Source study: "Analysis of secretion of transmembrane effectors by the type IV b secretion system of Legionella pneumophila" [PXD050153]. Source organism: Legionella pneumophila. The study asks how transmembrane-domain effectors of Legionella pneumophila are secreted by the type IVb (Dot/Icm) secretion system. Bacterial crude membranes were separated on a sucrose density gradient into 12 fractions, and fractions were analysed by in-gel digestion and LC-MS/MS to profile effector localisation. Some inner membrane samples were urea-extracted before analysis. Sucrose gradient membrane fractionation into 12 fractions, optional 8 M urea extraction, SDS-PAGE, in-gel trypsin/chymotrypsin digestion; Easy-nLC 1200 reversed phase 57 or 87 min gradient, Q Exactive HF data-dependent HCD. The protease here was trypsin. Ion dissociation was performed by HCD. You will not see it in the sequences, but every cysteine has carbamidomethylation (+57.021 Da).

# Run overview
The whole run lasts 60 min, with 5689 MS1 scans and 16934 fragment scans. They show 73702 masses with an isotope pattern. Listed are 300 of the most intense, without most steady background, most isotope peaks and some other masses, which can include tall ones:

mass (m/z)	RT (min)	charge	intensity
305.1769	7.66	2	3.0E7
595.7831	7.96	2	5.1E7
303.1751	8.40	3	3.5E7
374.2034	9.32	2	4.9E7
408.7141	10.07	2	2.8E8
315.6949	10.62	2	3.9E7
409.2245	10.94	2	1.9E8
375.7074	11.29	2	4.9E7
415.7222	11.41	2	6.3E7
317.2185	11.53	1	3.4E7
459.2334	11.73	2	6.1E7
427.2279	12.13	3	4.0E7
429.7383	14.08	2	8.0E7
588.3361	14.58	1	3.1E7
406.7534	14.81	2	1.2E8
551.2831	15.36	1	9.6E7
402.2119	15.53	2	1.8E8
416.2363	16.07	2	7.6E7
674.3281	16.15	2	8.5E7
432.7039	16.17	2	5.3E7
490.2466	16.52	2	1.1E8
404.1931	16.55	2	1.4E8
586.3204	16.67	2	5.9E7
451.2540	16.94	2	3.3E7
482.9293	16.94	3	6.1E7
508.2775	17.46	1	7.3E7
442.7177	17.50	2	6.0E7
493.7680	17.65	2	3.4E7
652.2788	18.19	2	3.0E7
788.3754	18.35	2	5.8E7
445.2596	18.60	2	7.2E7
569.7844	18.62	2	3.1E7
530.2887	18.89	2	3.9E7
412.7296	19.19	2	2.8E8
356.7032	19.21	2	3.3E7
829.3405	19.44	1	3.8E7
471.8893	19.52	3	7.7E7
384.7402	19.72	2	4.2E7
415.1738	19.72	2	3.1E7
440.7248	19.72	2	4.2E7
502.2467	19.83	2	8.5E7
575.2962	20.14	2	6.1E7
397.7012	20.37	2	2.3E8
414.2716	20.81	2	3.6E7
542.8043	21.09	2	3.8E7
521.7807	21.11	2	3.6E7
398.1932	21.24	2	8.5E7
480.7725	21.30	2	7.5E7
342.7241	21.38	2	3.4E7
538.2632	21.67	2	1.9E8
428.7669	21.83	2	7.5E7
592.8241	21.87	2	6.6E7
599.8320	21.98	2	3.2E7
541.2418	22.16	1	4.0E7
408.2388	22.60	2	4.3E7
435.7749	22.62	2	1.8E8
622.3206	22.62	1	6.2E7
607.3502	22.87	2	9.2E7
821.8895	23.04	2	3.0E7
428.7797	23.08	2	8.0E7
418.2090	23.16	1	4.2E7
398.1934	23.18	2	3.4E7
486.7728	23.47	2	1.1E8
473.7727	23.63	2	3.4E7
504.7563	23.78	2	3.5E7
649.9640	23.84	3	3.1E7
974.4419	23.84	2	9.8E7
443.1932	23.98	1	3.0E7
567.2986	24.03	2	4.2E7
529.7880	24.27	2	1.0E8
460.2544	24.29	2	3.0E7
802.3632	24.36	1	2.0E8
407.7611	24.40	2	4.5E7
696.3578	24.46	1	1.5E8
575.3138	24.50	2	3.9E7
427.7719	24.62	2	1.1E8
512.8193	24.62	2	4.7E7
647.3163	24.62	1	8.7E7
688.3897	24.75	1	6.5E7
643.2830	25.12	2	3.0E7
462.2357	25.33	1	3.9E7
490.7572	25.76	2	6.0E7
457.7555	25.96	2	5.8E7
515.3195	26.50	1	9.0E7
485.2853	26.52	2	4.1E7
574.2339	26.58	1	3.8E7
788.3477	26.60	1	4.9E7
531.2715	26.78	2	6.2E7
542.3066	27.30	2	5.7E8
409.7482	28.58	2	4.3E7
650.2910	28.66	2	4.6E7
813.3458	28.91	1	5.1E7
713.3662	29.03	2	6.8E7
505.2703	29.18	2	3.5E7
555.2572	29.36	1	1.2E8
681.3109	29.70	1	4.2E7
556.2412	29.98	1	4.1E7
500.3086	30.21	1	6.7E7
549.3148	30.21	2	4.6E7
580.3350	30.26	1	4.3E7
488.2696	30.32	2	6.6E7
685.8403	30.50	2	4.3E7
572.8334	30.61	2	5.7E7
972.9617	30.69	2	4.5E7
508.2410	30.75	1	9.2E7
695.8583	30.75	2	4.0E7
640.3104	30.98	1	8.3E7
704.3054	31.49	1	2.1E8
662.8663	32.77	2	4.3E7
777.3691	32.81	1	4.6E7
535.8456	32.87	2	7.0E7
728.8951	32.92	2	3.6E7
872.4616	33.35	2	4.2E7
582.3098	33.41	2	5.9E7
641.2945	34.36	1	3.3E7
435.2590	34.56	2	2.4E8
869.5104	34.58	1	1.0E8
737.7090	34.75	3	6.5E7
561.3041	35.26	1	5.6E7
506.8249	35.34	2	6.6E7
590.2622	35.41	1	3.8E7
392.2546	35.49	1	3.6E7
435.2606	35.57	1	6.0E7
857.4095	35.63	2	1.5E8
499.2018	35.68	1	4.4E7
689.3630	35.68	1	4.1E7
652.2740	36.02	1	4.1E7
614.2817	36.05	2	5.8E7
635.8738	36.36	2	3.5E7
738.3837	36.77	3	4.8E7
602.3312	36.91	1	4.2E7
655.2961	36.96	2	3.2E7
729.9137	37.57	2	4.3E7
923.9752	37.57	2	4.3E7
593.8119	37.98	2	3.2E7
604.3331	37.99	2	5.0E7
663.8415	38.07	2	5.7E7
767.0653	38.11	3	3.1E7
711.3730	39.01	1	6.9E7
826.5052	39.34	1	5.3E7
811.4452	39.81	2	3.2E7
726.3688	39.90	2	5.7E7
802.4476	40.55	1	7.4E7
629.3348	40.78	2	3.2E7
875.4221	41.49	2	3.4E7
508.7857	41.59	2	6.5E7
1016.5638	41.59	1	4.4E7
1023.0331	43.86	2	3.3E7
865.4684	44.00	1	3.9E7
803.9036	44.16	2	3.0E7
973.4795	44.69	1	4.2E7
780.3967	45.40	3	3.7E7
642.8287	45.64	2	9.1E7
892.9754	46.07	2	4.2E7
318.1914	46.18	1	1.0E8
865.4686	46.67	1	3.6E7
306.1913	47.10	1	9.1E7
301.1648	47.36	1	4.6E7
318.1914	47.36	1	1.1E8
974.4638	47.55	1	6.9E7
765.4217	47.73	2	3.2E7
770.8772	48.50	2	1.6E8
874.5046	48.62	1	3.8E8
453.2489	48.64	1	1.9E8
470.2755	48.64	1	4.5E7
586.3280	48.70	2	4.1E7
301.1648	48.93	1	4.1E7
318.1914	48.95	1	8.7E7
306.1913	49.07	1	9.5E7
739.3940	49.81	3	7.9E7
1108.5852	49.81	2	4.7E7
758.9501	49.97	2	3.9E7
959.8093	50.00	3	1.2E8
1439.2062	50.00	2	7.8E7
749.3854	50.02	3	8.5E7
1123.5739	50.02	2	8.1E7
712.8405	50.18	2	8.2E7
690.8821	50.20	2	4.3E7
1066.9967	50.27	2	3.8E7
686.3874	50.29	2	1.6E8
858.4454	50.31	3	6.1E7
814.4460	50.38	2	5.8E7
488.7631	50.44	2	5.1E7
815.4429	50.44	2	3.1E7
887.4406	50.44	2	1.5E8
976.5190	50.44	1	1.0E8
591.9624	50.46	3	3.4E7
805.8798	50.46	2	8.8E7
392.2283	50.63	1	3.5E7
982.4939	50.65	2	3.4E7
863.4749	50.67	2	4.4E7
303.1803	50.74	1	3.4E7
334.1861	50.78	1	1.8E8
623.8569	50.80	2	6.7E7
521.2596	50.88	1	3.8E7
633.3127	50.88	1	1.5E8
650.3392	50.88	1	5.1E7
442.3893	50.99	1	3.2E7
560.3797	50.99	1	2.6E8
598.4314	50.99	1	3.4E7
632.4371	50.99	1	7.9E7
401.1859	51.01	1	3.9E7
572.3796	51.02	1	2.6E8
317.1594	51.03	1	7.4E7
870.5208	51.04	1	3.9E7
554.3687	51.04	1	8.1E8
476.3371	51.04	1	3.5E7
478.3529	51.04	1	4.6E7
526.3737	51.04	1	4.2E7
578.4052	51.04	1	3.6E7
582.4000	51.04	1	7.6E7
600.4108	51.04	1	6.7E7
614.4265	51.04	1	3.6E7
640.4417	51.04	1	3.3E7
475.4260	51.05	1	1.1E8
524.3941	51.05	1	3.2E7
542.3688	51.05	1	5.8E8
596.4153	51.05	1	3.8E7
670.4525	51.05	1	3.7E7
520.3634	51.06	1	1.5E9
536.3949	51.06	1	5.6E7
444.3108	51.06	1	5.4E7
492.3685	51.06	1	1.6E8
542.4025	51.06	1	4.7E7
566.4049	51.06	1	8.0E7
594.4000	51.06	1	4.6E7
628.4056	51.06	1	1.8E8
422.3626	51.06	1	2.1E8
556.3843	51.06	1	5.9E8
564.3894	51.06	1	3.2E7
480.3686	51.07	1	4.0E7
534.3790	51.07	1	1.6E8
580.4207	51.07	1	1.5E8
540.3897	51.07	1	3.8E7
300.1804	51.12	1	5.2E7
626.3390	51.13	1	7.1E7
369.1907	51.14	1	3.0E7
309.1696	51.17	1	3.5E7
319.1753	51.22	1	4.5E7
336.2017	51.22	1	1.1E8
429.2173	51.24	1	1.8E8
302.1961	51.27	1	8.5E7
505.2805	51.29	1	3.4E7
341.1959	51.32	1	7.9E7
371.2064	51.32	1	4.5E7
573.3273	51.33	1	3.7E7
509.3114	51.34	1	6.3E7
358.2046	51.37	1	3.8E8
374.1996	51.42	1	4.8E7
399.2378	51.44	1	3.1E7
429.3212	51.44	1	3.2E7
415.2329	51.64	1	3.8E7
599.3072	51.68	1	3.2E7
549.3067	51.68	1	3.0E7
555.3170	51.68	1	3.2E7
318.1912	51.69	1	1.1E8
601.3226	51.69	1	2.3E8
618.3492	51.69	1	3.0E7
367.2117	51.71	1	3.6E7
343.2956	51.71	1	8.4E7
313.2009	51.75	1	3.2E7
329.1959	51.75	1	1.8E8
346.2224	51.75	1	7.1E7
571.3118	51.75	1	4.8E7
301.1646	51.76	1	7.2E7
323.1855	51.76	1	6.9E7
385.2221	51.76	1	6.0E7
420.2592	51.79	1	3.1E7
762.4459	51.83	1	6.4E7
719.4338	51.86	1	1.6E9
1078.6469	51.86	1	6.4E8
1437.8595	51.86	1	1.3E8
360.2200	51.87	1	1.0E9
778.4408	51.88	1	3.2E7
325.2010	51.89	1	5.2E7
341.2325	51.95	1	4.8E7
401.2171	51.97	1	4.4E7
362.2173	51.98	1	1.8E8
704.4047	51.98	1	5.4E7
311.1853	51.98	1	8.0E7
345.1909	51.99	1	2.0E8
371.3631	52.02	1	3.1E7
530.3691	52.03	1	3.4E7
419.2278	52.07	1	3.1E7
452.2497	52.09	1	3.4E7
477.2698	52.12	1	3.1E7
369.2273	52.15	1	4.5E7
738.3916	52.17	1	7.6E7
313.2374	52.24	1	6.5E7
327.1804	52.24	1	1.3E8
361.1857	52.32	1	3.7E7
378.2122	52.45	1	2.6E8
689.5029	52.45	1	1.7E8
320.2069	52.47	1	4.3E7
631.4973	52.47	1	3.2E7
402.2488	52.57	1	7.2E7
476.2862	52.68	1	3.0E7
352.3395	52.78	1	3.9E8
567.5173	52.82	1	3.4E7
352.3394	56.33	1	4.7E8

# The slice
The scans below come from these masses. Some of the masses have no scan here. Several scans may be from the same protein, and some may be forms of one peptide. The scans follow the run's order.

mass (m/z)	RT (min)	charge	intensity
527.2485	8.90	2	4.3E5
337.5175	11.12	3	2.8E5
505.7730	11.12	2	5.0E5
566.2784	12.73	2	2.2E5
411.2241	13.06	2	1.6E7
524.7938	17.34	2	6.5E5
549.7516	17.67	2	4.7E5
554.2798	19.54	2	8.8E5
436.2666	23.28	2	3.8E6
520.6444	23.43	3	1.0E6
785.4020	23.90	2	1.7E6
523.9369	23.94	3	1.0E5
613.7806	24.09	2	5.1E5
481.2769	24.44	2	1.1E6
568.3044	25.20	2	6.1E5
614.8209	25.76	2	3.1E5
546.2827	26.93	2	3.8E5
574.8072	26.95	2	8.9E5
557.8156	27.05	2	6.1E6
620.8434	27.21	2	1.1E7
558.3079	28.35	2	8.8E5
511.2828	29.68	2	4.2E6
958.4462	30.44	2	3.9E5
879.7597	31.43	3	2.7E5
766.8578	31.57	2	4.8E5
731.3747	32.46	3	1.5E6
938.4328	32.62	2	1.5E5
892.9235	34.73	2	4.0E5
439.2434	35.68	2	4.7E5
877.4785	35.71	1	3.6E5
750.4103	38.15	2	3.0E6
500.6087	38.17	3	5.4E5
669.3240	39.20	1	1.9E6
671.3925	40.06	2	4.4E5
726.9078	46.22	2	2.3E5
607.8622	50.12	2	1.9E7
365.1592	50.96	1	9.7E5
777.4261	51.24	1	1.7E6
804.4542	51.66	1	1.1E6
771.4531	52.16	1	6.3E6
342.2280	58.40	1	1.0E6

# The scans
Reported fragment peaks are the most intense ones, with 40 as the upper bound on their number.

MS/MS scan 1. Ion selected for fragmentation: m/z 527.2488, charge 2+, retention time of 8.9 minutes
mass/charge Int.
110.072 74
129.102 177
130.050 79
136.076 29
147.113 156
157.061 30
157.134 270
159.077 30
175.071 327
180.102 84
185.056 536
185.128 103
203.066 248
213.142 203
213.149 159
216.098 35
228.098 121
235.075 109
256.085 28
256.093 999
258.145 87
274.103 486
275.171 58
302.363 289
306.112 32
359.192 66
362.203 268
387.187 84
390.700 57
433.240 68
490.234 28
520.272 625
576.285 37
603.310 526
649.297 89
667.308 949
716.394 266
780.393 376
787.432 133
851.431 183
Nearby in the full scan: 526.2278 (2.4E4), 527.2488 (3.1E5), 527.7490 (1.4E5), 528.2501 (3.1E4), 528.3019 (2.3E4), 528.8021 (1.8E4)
Ions assigned:
147.11  y1+
275.17  y2+
362.20  y3+
433.24  y4+
520.27  y5+
667.31  y6+
780.39  y7+
390.70  y7++
851.43  y8+
203.07  b2+
274.10  b3+
387.19  b4+
129.10  y1-H2O+
258.15  y2-NH3+
603.31  y6-CH4SO+
649.30  y6-H2O+
716.39  y7-CH4SO+
787.43  y8-CH4SO+
185.06  b2-H2O+
256.09  b3-H2O+
175.07  a2+
359.19  a4+
157.13  int(AI-CO)
159.08  int(SA)
185.13  int(AI)
216.10  int(SQ)
235.08  int(M[Oxidation]S)
306.11  int(M[Oxidation]SA)
Candidates, best first: {"DSAIM[Oxidation]SASQK": "near certain"}

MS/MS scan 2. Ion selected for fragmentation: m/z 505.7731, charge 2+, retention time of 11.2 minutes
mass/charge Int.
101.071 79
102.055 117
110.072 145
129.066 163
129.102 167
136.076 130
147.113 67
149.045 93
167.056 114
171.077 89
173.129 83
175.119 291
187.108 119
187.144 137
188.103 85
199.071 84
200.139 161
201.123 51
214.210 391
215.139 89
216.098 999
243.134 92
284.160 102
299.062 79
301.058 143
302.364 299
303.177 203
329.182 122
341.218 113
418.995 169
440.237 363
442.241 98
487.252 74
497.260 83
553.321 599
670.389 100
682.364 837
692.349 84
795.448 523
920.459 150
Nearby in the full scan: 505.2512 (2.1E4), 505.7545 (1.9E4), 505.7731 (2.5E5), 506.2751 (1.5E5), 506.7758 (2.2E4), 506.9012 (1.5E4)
Ions assigned:
175.12  y1+
303.18  y2+
440.24  y3+
553.32  y4+
682.36  y5+
795.45  y6+
216.10  b2+
329.18  b3+
199.07  b2-NH3+
188.10  a2+
497.26  p-NH3++
215.14  int(IE-CO)
243.13  int(IE)
101.07  imm(Q)
102.06  imm(E)
110.07  imm(H)
Candidates, best first: {"TNIELHQR": "near certain"}

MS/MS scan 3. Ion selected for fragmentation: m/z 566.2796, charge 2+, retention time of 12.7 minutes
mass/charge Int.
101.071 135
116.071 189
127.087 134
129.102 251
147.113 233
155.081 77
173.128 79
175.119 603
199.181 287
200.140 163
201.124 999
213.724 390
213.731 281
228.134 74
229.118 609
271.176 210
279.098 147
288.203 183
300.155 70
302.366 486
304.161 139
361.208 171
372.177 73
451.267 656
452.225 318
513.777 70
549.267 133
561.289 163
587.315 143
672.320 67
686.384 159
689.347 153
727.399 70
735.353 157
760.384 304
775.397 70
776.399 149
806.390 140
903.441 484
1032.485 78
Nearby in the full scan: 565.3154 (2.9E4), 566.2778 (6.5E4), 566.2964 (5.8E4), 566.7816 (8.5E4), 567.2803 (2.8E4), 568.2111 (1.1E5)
Ions assigned:
147.11  y1+
361.21  y3+
561.29  y5+
689.35  y6+
760.38  y7+
903.44  y8+
452.23  y8++
1032.49  y9+
229.12  b2+
372.18  b3+
129.10  y1-H2O+
672.32  y6-NH3+
201.12  a2+
300.16  int(AEV)
101.07  imm(Q)
Candidates, best first: {"VEE[Methyl]AQAEVDK": "very likely"}

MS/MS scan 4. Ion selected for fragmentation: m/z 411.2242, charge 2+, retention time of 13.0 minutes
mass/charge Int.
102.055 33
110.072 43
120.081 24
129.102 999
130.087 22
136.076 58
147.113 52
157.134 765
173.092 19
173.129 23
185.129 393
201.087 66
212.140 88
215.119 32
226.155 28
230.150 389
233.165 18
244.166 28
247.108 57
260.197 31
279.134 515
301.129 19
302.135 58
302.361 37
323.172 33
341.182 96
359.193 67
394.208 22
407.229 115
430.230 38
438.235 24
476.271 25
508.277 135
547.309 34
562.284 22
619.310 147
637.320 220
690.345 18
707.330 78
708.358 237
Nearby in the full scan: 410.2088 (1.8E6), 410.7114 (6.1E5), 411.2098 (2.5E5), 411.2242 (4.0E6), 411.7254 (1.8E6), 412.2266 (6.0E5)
Ions assigned:
147.11  y1+
508.28  y4+
637.32  y5+
708.36  y6+
185.13  b2+
129.10  y1-H2O+
130.09  y1-NH3+
230.15  y2-H2O+
619.31  y5-H2O+
690.35  y6-H2O+
157.13  a2+
173.09  int(AE-CO)
201.09  int(AE)
102.06  imm(E)
Candidates, best first: {"LAEIM[Oxidation]TK": "likely"}

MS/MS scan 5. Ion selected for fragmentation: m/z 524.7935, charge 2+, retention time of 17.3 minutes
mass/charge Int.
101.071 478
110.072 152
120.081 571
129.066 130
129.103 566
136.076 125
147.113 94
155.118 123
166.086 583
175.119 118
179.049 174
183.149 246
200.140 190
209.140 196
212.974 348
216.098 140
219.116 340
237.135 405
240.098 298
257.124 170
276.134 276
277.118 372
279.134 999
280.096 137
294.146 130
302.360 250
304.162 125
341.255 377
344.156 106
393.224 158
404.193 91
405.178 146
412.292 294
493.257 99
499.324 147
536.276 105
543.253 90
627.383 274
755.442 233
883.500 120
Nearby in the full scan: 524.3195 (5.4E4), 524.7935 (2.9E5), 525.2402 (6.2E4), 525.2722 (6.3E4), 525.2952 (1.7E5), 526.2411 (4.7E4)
Ions assigned:
166.09  y1+
294.15  y2+
341.26  b3+
412.29  b4+
499.32  b5+
627.38  b6+
755.44  b7+
883.50  b8+
276.13  y2-H2O+
277.12  y2-NH3+
404.19  y3-H2O+
405.18  y3-NH3+
344.16  int(SQQ)
101.07  imm(Q)
120.08  imm(F)
Candidates, best first: {"KIVASQQQF": "near certain"}

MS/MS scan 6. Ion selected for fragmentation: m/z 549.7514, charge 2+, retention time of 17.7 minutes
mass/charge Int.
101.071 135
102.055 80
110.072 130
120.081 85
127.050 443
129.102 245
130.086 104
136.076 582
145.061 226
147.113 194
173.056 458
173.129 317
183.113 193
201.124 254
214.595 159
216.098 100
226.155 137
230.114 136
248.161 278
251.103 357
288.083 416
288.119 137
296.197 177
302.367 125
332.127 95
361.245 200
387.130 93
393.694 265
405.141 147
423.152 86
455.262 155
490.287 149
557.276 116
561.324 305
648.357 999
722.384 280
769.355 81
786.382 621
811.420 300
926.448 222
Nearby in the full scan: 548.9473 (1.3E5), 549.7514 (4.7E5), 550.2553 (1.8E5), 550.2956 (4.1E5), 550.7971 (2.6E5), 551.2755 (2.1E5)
Ions assigned:
147.11  y1+
248.16  y2+
361.25  y3+
490.29  y4+
561.32  y5+
648.36  y6+
811.42  y7+
926.45  y8+
173.06  b2+
288.08  b3+
129.10  y1-H2O+
130.09  y1-NH3+
145.06  a2+
251.10  int(YS)
288.12  int(SAE)
102.06  imm(E)
136.08  imm(Y)
Candidates, best first: {"GDDYSAELTK": "near certain"}

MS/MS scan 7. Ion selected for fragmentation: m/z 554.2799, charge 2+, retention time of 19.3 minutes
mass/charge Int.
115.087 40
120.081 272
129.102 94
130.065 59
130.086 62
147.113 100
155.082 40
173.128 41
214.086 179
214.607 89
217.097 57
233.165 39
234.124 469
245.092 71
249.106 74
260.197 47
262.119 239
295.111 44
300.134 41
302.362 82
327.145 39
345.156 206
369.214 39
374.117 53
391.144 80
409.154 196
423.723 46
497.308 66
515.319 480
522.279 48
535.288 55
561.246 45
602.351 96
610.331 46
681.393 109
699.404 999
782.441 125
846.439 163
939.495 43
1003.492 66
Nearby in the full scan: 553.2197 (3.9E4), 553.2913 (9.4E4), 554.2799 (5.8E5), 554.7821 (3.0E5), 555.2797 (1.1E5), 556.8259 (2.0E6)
Ions assigned:
147.11  y1+
260.20  y2+
515.32  y5+
602.35  y6+
699.40  y7+
846.44  y8+
423.72  y8++
262.12  b2+
409.15  b3+
129.10  y1-H2O+
130.09  y1-NH3+
497.31  y5-H2O+
681.39  y7-H2O+
782.44  y8-CH4SO+
245.09  b2-NH3+
345.16  b3-CH4SO+
391.14  b3-H2O+
234.12  a2+
522.28  p-CH4SO++
155.08  int(PG)
295.11  int(FM[Oxidation])
369.21  int(PGTI)
120.08  imm(F)
Candidates, best first: {"NFM[Oxidation]PSPGTIK": "near certain"}

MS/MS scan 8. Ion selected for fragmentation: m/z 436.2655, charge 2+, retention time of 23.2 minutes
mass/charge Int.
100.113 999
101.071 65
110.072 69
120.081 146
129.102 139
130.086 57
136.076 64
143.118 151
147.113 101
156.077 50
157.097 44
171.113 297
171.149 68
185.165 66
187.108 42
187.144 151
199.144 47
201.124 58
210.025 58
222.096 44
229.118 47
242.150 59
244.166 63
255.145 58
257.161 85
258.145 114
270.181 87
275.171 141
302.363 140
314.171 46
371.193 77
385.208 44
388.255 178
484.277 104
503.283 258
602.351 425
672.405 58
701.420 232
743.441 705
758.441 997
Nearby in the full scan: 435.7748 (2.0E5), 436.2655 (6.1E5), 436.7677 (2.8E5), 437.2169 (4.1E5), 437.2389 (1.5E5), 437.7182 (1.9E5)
Ions assigned:
147.11  y1+
275.17  y2+
388.26  y3+
503.28  y4+
602.35  y5+
701.42  y6+
758.44  y7+
171.11  b2+
270.18  b3+
484.28  b5+
129.10  y1-H2O+
130.09  y1-NH3+
257.16  y2-H2O+
258.15  y2-NH3+
143.12  a2+
157.10  int(GV)
171.15  int(VV-CO)
199.14  int(VV)
201.12  int(DL-CO)
229.12  int(DL)
242.15  int(LQ)
314.17  int(VVD)
371.19  int(GVVD)
101.07  imm(Q)
Candidates, best first: {"IGVVDLQK": "near certain"}

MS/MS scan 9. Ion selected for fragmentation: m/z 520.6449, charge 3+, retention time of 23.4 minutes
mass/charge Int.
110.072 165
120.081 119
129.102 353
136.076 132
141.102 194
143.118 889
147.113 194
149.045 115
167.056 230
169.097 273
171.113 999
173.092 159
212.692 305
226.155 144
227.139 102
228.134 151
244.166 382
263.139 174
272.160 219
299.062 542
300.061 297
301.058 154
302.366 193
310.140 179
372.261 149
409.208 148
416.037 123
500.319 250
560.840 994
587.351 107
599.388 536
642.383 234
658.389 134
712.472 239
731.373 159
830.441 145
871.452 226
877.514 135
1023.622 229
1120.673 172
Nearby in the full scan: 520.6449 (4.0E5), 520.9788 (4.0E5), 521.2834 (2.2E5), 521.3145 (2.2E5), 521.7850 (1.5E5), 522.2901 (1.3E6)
Ions assigned:
147.11  y1+
244.17  y2+
372.26  y3+
500.32  y4+
599.39  y5+
712.47  y6+
1023.62  y9+
1120.67  y10+
560.84  y10++
171.11  b2+
272.16  b3+
129.10  y1-H2O+
226.16  y2-H2O+
227.14  y2-NH3+
587.35  y11-H2O++
731.37  b8-H2O+
830.44  b9-H2O+
143.12  a2+
141.10  int(PA-CO)
169.10  int(PA)
173.09  int(AT)
228.13  int(VQ)
310.14  int(PPD)
409.21  int(PPDV)
Candidates, best first: {"VATPAPPDVIVQKPK": "near certain"}

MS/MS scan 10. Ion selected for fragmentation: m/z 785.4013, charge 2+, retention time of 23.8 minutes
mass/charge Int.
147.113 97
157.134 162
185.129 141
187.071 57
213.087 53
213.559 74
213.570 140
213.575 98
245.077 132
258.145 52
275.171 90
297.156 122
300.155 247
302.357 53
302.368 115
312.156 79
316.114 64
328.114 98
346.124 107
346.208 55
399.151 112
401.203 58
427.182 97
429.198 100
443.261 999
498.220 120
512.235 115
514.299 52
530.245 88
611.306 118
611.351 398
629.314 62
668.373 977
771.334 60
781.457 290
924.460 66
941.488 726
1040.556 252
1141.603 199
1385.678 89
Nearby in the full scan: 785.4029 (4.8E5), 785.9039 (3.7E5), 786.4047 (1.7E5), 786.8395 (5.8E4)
Ions assigned:
147.11  y1+
275.17  y2+
346.21  y3+
443.26  y4+
514.30  y5+
611.35  y6+
668.37  y7+
781.46  y8+
941.49  y9+
1040.56  y10+
1141.60  y11+
1385.68  y13+
185.13  b2+
300.16  b3+
429.20  b4+
530.25  b5+
629.31  b6+
258.15  y2-NH3+
924.46  y9-NH3+
512.24  b5-H2O+
611.31  b6-H2O+
771.33  b7-H2O+
157.13  a2+
401.20  a4+
187.07  int(AD)
245.08  int(DE)
297.16  int(PAQ)
316.11  int(ADE)
328.11  int(DET-H2O)
346.12  int(DET)
Candidates, best first: {"LADETVCIGPAPAQK": "near certain"}

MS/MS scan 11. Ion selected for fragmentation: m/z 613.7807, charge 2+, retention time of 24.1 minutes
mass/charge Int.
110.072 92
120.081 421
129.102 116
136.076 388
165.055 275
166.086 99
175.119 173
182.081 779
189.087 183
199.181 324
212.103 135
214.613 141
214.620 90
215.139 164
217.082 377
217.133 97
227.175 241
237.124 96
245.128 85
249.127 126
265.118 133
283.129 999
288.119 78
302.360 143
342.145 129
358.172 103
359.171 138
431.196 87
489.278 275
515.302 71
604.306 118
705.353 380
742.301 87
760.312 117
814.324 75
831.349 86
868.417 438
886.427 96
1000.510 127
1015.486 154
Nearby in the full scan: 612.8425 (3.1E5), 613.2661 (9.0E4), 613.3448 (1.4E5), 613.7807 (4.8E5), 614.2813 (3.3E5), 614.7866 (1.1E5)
Ions assigned:
182.08  y1+
283.13  y2+
217.08  b2+
288.12  b3+
760.31  b8+
831.35  b9+
265.12  y2-H2O+
742.30  b8-H2O+
814.32  b9-NH3+
189.09  a2+
215.14  int(IT)
358.17  int(ATNA)
136.08  imm(Y)
Candidates, best first: {"SEADATNAAITY": "near certain"}

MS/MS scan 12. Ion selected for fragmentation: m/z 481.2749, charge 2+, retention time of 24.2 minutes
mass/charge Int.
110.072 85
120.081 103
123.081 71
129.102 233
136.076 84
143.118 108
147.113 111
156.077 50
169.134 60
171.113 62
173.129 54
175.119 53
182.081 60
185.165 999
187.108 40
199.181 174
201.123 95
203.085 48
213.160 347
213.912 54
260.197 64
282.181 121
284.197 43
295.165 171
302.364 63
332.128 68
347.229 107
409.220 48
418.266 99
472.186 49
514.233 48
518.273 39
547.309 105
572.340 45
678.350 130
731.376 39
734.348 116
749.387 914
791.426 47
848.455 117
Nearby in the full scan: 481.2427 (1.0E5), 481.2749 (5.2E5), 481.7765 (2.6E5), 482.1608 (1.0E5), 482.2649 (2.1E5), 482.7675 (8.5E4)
Ions assigned:
147.11  y1+
260.20  y2+
347.23  y3+
418.27  y4+
547.31  y5+
678.35  y6+
749.39  y7+
848.46  y8+
213.16  b2+
284.20  b3+
129.10  y1-H2O+
201.12  y4-NH3++
731.38  y7-H2O+
185.17  a2+
143.12  int(VA-CO)
171.11  int(VA)
203.09  int(AM)
332.13  int(AME)
Candidates, best first: {"LVAMEASLK": "near certain"}

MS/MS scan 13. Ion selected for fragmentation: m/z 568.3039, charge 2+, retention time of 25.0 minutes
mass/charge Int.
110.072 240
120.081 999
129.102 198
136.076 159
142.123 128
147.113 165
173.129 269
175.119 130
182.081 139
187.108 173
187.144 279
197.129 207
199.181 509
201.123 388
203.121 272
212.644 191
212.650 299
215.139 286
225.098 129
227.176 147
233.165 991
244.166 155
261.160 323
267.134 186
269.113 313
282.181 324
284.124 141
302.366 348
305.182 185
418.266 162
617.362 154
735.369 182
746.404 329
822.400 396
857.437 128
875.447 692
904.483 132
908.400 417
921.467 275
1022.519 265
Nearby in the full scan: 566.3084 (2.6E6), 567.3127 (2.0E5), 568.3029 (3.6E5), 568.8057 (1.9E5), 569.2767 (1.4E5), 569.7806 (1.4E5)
Ions assigned:
147.11  y1+
244.17  y2+
735.37  y6+
822.40  y7+
921.47  y8+
1022.52  y9+
215.14  b2+
129.10  y1-H2O+
197.13  b2-H2O+
187.14  a2+
120.08  imm(F)
Candidates, best first: {"ITVSFTENPK": "toss-up", "LTVSFTENPK": "long shot"}
Leucine and isoleucine cannot be told apart here.

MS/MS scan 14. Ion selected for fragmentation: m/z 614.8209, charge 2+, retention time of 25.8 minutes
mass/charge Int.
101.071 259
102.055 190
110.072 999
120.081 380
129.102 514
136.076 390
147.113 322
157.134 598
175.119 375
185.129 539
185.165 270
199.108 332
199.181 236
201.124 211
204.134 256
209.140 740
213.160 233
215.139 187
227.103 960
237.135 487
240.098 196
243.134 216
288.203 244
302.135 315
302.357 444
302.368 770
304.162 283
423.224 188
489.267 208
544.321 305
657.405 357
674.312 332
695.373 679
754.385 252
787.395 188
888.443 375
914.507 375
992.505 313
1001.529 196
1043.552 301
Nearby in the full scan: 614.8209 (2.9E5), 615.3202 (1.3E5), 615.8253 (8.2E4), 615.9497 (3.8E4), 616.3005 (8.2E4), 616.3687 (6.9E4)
Ions assigned:
147.11  y1+
204.13  y2+
489.27  y5+
992.51  y9+
237.14  b2+
129.10  y1-H2O+
302.14  y3-NH3+
209.14  a2+
101.07  imm(Q)
102.06  imm(E)
110.07  imm(H)
120.08  imm(F)
Candidates, best first: {"HVEFQVLGDGK": "likely"}

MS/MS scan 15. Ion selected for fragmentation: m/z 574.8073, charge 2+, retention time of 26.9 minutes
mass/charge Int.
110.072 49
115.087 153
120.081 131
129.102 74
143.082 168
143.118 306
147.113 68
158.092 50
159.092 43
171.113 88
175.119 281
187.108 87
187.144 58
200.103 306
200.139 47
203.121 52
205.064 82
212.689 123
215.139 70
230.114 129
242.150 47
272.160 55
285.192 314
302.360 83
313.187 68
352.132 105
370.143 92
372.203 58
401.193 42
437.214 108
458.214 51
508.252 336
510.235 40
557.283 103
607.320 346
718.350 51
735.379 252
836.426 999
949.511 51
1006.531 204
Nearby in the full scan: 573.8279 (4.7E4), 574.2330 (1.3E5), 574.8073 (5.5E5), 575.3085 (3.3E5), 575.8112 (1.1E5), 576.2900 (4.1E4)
Ions assigned:
175.12  y1+
437.21  y3+
508.25  y4+
607.32  y5+
735.38  y6+
836.43  y7+
949.51  y8+
1006.53  y9+
143.08  b2+
200.10  b3+
313.19  b4+
158.09  y1-NH3+
718.35  y6-NH3+
115.09  a2+
285.19  a4+
143.12  int(GI-CO)
171.11  int(GI)
187.14  int(IT-CO)
215.14  int(IT)
230.11  int(TQ)
242.15  int(AGI)
272.16  int(GIT)
120.08  imm(F)
Candidates, best first: {"AAGITQVAFDR": "near certain"}

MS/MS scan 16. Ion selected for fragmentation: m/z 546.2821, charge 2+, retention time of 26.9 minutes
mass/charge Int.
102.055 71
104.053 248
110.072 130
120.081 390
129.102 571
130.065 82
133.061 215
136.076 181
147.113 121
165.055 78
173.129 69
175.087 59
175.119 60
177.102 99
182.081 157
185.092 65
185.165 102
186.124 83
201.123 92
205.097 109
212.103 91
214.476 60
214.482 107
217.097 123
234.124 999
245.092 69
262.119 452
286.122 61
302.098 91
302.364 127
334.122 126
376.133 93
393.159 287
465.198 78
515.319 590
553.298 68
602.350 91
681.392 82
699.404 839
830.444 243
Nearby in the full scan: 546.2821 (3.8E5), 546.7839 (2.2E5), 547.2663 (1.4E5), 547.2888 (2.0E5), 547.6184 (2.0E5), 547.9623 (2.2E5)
Relative to scan 7, this peptide measures about 16.00 Da lighter. Shared peaks include that scan's b2+, y1+, y5+, y6+ and y7+. Moved by the same mass: scan 7's b3+ to 393.16, y8+ to 830.44.
Ions assigned:
147.11  y1+
515.32  y5+
602.35  y6+
699.40  y7+
830.44  y8+
262.12  b2+
393.16  b3+
129.10  y1-H2O+
681.39  y7-H2O+
245.09  b2-NH3+
376.13  b3-NH3+
234.12  a2+
185.09  int(PS)
553.30  int(PSPGTI)
104.05  imm(M)
120.08  imm(F)
Candidates, best first: {"NFMPSPGTIK": "near certain"}

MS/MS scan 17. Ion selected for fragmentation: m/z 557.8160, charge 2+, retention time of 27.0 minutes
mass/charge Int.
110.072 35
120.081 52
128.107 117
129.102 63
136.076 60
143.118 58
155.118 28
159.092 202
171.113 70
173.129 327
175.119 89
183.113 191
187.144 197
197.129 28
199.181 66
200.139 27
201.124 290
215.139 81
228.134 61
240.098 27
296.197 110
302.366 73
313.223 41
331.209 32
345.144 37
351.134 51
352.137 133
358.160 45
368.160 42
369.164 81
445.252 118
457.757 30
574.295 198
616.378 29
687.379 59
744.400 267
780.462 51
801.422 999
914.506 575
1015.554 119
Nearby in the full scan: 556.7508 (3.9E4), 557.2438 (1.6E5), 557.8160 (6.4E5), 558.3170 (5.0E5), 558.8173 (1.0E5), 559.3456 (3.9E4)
Ions assigned:
175.12  y1+
331.21  y3+
445.25  y4+
574.30  y5+
687.38  y6+
744.40  y7+
801.42  y8+
914.51  y9+
457.76  y9++
1015.55  y10+
201.12  b2+
183.11  b2-H2O+
296.20  b3-H2O+
173.13  a2+
143.12  int(LG-CO)
171.11  int(LG)
187.14  int(TL-CO)
197.13  int(TL-H2O)
215.14  int(TL)
228.13  int(LGG)
Candidates, best first: {"VTLGGLENGVR": "near certain"}

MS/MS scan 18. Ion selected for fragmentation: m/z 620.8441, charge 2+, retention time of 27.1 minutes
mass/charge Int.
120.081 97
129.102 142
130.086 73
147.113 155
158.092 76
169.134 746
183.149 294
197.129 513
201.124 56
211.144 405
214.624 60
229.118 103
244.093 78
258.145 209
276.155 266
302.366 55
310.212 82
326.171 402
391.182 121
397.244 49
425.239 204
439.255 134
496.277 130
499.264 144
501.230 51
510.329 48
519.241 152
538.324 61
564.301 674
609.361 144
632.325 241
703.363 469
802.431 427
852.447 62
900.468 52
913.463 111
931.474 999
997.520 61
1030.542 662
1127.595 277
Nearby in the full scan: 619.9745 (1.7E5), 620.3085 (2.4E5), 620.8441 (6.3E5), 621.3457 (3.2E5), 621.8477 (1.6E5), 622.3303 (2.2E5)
Ions assigned:
147.11  y1+
276.16  y2+
391.18  y3+
519.24  y4+
632.33  y5+
703.36  y6+
802.43  y7+
931.47  y8+
1030.54  y9+
1127.60  y10+
564.30  y10++
211.14  b2+
310.21  b3+
439.26  b4+
538.32  b5+
609.36  b6+
129.10  y1-H2O+
130.09  y1-NH3+
258.15  y2-H2O+
501.23  y4-H2O+
913.46  y8-H2O+
183.15  a2+
510.33  a5+
169.13  int(PV-CO)
197.13  int(PV)
201.12  int(VE-CO)
229.12  int(VE)
244.09  int(QD)
326.17  int(PVE)
425.24  int(PVEV)
496.28  int(PVEVA)
Candidates, best first: {"IPVEVALQDEK": "near certain"}

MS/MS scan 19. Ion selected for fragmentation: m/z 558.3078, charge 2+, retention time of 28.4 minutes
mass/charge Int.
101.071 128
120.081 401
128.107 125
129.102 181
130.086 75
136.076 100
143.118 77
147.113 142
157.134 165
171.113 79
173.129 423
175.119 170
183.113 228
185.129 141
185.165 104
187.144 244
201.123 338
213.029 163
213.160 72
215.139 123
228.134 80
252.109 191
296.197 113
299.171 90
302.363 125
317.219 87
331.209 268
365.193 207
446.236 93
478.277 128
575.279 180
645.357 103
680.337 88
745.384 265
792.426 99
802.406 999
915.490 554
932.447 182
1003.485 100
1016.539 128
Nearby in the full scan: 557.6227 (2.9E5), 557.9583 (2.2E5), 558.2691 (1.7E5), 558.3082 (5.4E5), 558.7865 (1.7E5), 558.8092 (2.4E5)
Relative to scan 17, this peptide measures about 0.98 Da heavier. Shared peaks include scan 17's b2+, y1+ and y3+. Moved by the same mass: that scan's y4+ to 446.24, y5+ to 575.28, y7+ to 745.38, y8+ to 802.41, y9+ to 915.49.
Ions assigned:
175.12  y1+
331.21  y3+
446.24  y4+
575.28  y5+
745.38  y7+
802.41  y8+
915.49  y9+
1016.54  y10+
201.12  b2+
183.11  b2-H2O+
296.20  b3-H2O+
173.13  a2+
143.12  int(LG-CO)
171.11  int(LG)
187.14  int(TL-CO)
215.14  int(TL)
228.13  int(LGG)
Candidates, best first: {"VTLGGLEN[Deamidated]GVR": "near certain"}

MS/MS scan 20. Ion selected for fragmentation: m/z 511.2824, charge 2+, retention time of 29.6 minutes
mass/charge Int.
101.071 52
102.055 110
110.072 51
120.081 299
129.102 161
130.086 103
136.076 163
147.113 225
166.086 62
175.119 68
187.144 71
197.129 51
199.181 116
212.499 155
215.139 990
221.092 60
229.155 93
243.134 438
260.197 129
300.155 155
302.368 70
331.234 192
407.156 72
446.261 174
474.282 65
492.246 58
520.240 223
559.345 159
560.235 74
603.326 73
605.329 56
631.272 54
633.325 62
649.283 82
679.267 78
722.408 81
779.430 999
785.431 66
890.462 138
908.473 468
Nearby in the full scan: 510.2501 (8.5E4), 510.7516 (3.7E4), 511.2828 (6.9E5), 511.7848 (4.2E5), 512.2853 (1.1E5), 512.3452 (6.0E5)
Ions assigned:
147.11  y1+
260.20  y2+
331.23  y3+
446.26  y4+
559.35  y5+
722.41  y6+
779.43  y7+
908.47  y8+
243.13  b2+
300.16  b3+
129.10  y1-H2O+
130.09  y1-NH3+
890.46  y8-H2O+
215.14  a2+
221.09  int(GY)
102.06  imm(E)
136.08  imm(Y)
Candidates, best first: {"IEGYLDAIK": "near certain"}

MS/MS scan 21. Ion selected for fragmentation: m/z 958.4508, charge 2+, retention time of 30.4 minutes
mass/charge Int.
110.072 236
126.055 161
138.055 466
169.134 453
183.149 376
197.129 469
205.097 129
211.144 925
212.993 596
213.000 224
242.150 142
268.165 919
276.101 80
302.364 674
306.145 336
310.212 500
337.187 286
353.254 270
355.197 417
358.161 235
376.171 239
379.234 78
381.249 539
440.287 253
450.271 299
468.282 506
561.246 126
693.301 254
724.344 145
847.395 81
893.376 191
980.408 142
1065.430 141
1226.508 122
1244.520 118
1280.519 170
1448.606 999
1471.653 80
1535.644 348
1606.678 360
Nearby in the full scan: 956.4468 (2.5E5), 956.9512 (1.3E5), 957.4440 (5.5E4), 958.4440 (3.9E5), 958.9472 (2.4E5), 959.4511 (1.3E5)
Ions assigned:
205.10  y1+
306.15  y2+
693.30  y5+
1065.43  y8+
1280.52  y10+
1448.61  y12+
1535.64  y13+
1606.68  y14+
211.14  b2+
310.21  b3+
381.25  b4+
468.28  b5+
724.34  b14++
450.27  b5-H2O+
847.40  b16-H2O++
183.15  a2+
353.25  a4+
440.29  a5+
169.13  int(PV-CO)
197.13  int(PV)
268.17  int(PVA)
355.20  int(PVAS)
110.07  imm(H)
Candidates, best first: {"IPVASPASQNEEHSYTW": "near certain"}

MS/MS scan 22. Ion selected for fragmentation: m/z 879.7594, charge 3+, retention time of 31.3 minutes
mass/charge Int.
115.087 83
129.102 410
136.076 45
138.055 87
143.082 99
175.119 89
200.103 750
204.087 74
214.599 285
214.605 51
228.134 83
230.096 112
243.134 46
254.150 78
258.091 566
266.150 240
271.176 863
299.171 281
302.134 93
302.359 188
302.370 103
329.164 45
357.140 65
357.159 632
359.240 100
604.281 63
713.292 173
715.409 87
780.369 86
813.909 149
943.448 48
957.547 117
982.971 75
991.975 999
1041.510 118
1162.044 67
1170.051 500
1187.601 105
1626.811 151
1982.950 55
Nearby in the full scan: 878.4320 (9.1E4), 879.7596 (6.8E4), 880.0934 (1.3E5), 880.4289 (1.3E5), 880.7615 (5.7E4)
Ions assigned:
175.12  y1+
359.24  y3+
715.41  y6+
957.55  y8+
1187.60  y10+
1626.81  y15+
813.91  y15++
943.45  y18++
1982.95  y19+
991.98  y19++
1041.51  y20++
1170.05  y22++
143.08  b2+
200.10  b3+
299.17  b4+
982.97  y19-H2O++
115.09  a2+
271.18  a4+
228.13  int(NL)
230.10  int(PC-CO)
243.13  int(LE)
254.15  int(GVP)
258.09  int(PC)
357.14  int(PGSD)
357.16  int(VPC)
Candidates, best first: {"AAGVPCVPGSDGPLGDDDNKNLELAR": "very likely"}

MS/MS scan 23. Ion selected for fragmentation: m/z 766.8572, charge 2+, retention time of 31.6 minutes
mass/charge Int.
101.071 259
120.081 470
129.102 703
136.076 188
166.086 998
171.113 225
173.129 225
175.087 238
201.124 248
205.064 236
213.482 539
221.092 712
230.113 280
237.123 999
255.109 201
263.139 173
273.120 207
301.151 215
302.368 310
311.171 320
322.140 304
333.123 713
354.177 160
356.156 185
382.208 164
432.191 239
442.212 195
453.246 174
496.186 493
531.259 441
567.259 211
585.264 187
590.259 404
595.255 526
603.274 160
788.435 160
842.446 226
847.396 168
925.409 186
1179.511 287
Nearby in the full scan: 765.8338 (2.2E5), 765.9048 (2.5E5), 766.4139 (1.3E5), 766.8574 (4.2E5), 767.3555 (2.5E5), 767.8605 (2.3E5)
Ions assigned:
166.09  y1+
237.12  y2+
205.06  b2+
333.12  b3+
496.19  b4+
595.26  b5+
925.41  b8+
432.19  b4-CH4SO+
531.26  b5-CH4SO+
1179.51  b11-H2O+
567.26  a5+
255.11  int(TGN-H2O)
273.12  int(TGN)
101.07  imm(Q)
120.08  imm(F)
136.08  imm(Y)
Candidates, best first: {"M[Oxidation]GQYVTQTGNTVAF": "near certain"}

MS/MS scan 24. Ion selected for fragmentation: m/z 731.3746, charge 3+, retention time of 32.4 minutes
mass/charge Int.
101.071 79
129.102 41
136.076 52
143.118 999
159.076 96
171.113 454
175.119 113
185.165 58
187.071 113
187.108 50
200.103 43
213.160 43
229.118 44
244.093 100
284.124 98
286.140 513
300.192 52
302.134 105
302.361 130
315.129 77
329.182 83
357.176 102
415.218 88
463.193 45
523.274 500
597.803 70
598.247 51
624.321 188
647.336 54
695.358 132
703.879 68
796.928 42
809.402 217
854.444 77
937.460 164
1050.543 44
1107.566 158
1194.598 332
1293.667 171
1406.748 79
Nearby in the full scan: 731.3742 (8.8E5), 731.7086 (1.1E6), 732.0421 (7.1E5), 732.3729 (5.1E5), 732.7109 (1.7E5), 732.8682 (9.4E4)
Ions assigned:
175.12  y1+
523.27  y4+
624.32  y5+
695.36  y6+
809.40  y7+
937.46  y8+
1050.54  y9+
1107.57  y10+
1194.60  y11+
597.80  y11++
1293.67  y12+
647.34  y12++
1406.75  y13+
703.88  y13++
796.93  y15++
854.44  y16++
171.11  b2+
286.14  b3+
357.18  b4+
143.12  a2+
329.18  a4+
159.08  int(DA-CO)
185.17  int(VI-CO)
187.07  int(DA)
187.11  int(SV)
200.10  int(AQ)
213.16  int(VI)
229.12  int(LD)
244.09  int(QD)
284.12  int(DSV-H2O)
300.19  int(SVI)
302.13  int(DSV)
315.13  int(DAQ)
415.22  int(DSVI)
101.07  imm(Q)
Candidates, best first: {"GLDAQDSVIVSGLQNATPNHR": "near certain"}

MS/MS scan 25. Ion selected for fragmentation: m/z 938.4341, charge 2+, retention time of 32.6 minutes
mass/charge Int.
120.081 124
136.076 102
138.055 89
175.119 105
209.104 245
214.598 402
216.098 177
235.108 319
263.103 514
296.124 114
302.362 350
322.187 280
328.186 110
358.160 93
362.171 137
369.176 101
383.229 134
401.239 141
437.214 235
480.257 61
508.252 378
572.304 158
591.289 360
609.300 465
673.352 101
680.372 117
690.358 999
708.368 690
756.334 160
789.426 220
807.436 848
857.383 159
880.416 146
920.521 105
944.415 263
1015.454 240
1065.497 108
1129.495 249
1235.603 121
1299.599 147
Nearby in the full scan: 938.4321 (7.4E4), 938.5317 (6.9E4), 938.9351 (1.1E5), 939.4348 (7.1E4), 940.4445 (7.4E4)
Ions assigned:
175.12  y1+
322.19  y2+
756.33  y6+
857.38  y7+
944.42  y8+
1015.45  y9+
1129.50  y10+
1299.60  y12+
263.10  b2+
362.17  b3+
880.42  y8-CH4SO+
1065.50  y10-CH4SO+
1235.60  y12-CH4SO+
235.11  a2+
120.08  imm(F)
Candidates, best first: {"DFVNTGLNASTGTM[Oxidation]EFR": "near certain"}

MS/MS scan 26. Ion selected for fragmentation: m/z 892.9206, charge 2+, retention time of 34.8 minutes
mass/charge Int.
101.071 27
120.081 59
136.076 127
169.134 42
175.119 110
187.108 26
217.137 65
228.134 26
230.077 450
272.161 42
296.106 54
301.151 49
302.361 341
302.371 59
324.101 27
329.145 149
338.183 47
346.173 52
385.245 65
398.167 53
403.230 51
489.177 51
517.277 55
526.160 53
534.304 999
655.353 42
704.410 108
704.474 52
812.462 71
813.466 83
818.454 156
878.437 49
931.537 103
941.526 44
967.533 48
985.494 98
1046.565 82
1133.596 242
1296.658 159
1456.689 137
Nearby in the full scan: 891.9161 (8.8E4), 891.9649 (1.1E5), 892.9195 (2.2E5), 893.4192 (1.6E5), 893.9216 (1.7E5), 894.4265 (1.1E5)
Ions assigned:
175.12  y1+
338.18  y2+
534.30  y4+
704.41  y6+
818.45  y7+
931.54  y8+
1046.57  y9+
1133.60  y10+
1296.66  y11+
1456.69  y12+
230.08  b2+
329.15  b3+
489.18  b4+
517.28  y4-NH3+
301.15  a3+
228.13  int(LN)
296.11  int(CY-CO)
324.10  int(CY)
526.16  int(CYSD)
136.08  imm(Y)
Candidates, best first: {"DNVCYSDLNGIPVYR": "near certain"}

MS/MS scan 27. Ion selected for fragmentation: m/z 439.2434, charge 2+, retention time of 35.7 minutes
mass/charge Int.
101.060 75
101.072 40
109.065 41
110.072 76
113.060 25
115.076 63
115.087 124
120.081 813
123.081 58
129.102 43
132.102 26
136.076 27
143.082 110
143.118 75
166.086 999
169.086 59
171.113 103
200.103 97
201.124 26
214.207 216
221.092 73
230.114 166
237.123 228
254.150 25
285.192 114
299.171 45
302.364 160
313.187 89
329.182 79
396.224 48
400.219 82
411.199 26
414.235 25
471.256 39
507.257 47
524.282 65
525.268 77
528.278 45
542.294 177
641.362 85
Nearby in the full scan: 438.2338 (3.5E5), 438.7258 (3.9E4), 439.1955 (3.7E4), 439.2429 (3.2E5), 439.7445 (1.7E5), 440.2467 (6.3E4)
Against scan 15, the neutral mass is about 271.13 Da lighter. Shared peaks include scan 15's b2+, b3+ and b4+. Moved by the same mass: that scan's y3+ to 166.09 (y1+ here), y4+ to 237.12 (y2+ here).
Ions assigned:
166.09  y1+
237.12  y2+
143.08  b2+
200.10  b3+
313.19  b4+
414.24  b5+
542.29  b6+
641.36  b7+
396.22  b5-H2O+
524.28  b6-H2O+
525.27  b6-NH3+
115.09  a2+
285.19  a4+
143.12  int(GI-CO)
171.11  int(GI)
230.11  int(TQ)
299.17  int(QVA)
329.18  int(TQV)
400.22  int(GITQ)
101.07  imm(Q)
120.08  imm(F)
Candidates, best first: {"AAGITQVAF": "near certain"}

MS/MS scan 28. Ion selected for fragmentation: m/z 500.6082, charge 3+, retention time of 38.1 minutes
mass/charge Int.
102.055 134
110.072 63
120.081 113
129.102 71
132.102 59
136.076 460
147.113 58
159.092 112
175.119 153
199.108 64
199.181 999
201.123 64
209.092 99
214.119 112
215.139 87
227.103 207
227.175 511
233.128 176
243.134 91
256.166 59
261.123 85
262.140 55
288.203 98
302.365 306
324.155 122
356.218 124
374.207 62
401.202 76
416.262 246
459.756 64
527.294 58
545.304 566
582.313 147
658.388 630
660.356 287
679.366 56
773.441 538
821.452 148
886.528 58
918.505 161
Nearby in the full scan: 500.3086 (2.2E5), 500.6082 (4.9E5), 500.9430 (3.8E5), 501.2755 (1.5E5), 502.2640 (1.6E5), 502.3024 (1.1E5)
Ions assigned:
175.12  y1+
288.20  y2+
416.26  y3+
545.30  y4+
658.39  y5+
821.45  y6+
918.51  y7+
459.76  y7++
227.18  b2+
356.22  b3+
582.31  b5+
679.37  b6+
527.29  y4-H2O+
199.18  a2+
199.11  int(EP-CO)
209.09  int(EP-H2O)
215.14  int(IE-CO)
227.10  int(EP)
233.13  int(PY-CO)
243.13  int(IE)
261.12  int(PY)
324.16  int(PEP)
374.21  int(PYL)
102.06  imm(E)
136.08  imm(Y)
Candidates, best first: {"IIEPEPYLEQLR": "near certain"}

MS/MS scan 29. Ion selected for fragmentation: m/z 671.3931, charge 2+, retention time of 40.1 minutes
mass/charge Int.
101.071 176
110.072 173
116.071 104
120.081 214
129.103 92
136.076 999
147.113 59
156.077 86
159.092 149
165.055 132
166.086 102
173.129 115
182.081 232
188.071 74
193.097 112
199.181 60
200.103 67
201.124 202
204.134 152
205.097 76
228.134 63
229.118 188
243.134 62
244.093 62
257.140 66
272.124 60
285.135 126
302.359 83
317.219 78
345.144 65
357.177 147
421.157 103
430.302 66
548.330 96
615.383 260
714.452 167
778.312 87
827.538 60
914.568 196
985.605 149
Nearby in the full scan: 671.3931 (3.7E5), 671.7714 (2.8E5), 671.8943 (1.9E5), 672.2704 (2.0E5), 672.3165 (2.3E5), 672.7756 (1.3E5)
Ions assigned:
147.11  y1+
204.13  y2+
317.22  y3+
430.30  y4+
615.38  y6+
714.45  y7+
827.54  y8+
914.57  y9+
985.61  y10+
229.12  b2+
357.18  b3+
129.10  y1-H2O+
548.33  y11-H2O++
201.12  a2+
101.07  imm(Q)
Candidates, best first: {"VEQASLVGQLLGK": "near certain"}

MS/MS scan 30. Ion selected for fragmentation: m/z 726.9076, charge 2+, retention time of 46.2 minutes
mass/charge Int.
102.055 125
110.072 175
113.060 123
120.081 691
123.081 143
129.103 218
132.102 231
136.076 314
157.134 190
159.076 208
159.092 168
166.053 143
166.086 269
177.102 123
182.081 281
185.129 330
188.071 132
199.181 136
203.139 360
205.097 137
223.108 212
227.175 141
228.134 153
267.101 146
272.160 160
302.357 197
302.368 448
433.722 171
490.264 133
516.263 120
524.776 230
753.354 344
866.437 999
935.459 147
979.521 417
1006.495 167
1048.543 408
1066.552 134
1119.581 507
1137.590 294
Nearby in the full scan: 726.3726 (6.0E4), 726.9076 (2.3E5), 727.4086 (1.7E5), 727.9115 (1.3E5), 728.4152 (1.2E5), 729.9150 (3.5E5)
Ions assigned:
132.10  y1+
203.14  y2+
753.35  b7+
866.44  b8+
433.72  b8++
979.52  b9+
490.26  b9++
1066.55  b10+
1137.59  b11+
185.13  y2-H2O+
1048.54  b10-H2O+
524.78  b10-H2O++
1119.58  b11-H2O+
159.08  int(SA)
199.18  int(LL-CO)
227.18  int(LL)
228.13  int(NL)
272.16  int(LSA)
102.06  imm(E)
110.07  imm(H)
Candidates, best first: {"VVHSESNLLSAIAL": "near certain"}

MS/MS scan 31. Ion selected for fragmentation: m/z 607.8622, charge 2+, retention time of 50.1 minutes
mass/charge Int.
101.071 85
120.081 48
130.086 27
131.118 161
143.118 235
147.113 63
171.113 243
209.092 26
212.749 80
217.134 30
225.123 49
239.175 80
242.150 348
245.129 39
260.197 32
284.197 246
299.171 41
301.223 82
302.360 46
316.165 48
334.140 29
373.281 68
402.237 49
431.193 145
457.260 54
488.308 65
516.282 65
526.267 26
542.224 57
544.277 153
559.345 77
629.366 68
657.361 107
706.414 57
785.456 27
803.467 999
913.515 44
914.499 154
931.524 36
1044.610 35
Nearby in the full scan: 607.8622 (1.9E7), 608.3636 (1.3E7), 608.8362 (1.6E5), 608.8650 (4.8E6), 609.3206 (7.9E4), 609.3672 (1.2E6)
Ions assigned:
147.11  y1+
260.20  y2+
373.28  y3+
488.31  y4+
559.35  y5+
706.41  y6+
803.47  y7+
402.24  y7++
931.52  y8+
1044.61  y9+
171.11  b2+
284.20  b3+
130.09  y1-NH3+
785.46  y7-H2O+
913.52  y8-H2O+
914.50  y8-NH3+
457.26  y8-H2O++
143.12  a2+
217.13  int(PF-CO)
242.15  int(LQ)
245.13  int(PF)
316.17  int(PFA)
334.14  int(FAD)
431.19  int(PFAD)
544.28  int(PFADL)
657.36  int(PFADLL)
101.07  imm(Q)
120.08  imm(F)
Candidates, best first: {"GLLQPFADLLK": "near certain"}

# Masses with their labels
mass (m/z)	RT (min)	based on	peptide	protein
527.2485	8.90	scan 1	DSAIM[Oxidation]SASQK	skp
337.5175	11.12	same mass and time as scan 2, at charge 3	TNIELHQR	accC
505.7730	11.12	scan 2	TNIELHQR	accC
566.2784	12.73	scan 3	VEE[Methyl]AQAEVDK	lmxE
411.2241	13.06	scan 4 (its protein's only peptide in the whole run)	LAEIM[Oxidation]TK (uncertain)	Patatin-like phospholipase family protein (A0AAN5PG17), if the peptide is right (rests on one peptide)
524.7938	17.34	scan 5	KIVASQQQF	skp
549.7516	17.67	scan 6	GDDYSAELTK	Acyltransferase (A0A378KCL8)
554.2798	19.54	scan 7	NFM[Oxidation]PSPGTIK	accC
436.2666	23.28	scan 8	IGVVDLQK	skp
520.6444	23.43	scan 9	VATPAPPDVIVQKPK	lmxE
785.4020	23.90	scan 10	LADETVCIGPAPAQK	accC
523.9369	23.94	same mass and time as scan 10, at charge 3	LADETVCIGPAPAQK	accC
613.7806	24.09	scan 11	SEADATNAAITY	lmxE
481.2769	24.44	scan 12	LVAMEASLK	skp
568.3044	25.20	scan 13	ITVSFTENPK (I or L uncertain)	atpF
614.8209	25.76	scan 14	HVEFQVLGDGK (uncertain)	accC, if the peptide is right
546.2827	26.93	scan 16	NFMPSPGTIK	accC
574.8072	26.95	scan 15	AAGITQVAFDR	rplR
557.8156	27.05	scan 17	VTLGGLENGVR	lmxE
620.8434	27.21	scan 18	IPVEVALQDEK	lmxE
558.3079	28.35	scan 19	VTLGGLEN[Deamidated]GVR	lmxE
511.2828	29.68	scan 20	IEGYLDAIK	lmxE
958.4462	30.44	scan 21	IPVASPASQNEEHSYTW	lspL
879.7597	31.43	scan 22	AAGVPCVPGSDGPLGDDDNKNLELAR	accC
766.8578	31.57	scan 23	M[Oxidation]GQYVTQTGNTVAF	lmxE
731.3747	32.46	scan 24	GLDAQDSVIVSGLQNATPNHR	lmxE
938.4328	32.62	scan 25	DFVNTGLNASTGTM[Oxidation]EFR	lmxE
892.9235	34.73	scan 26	DNVCYSDLNGIPVYR	Acyltransferase (A0A378KCL8)
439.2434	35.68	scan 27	AAGITQVAF	rplR
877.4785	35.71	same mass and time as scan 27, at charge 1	AAGITQVAF	rplR
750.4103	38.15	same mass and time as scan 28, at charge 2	IIEPEPYLEQLR	lmxE
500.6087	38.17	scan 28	IIEPEPYLEQLR	lmxE
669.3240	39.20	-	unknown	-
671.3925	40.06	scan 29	VEQASLVGQLLGK	rplR
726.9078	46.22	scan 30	VVHSESNLLSAIAL	accC
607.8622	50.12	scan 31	GLLQPFADLLK	nuoH
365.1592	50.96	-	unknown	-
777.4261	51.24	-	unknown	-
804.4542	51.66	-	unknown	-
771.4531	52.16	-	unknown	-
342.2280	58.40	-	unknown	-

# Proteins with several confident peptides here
- Scans 1, 5, 8 and 12: 4 peptides of OmpH family outer membrane protein (skp, A0A128SPV2). These scans cover residues 27-34, 60-68, 77-86 and 92-100 of its 166 residues.
- Scans 2, 7, 10, 16, 22 and 30: 5 peptides of Biotin carboxylase (accC, A0A2S6F5U7). These scans cover residues 44-58, 125-150, 171-184, 346-355 and 416-423 of its 447 residues. Scan 14 may belong here too.
- Scans 3, 9, 11, 17, 18, 19, 20, 23, 24, 25 and 28: 10 peptides of Efflux RND transporter periplasmic adaptor subunit (lmxE, Q8RNR1). These scans cover residues 39-53, 57-70, 79-87, 102-113, 157-178, 250-260, 269-285, 344-354 and 359-379 of its 388 residues.
- Scans 6 and 26: 2 peptides of Acyltransferase (oatA_2, A0A378KCL8). These scans cover residues 517-526 and 618-632 of its 658 residues.
- Scans 15, 27 and 29: 3 peptides of Large ribosomal subunit protein uL18 (rplR, Q5ZYM7). These scans cover residues 70-82 and 86-96 of its 119 residues.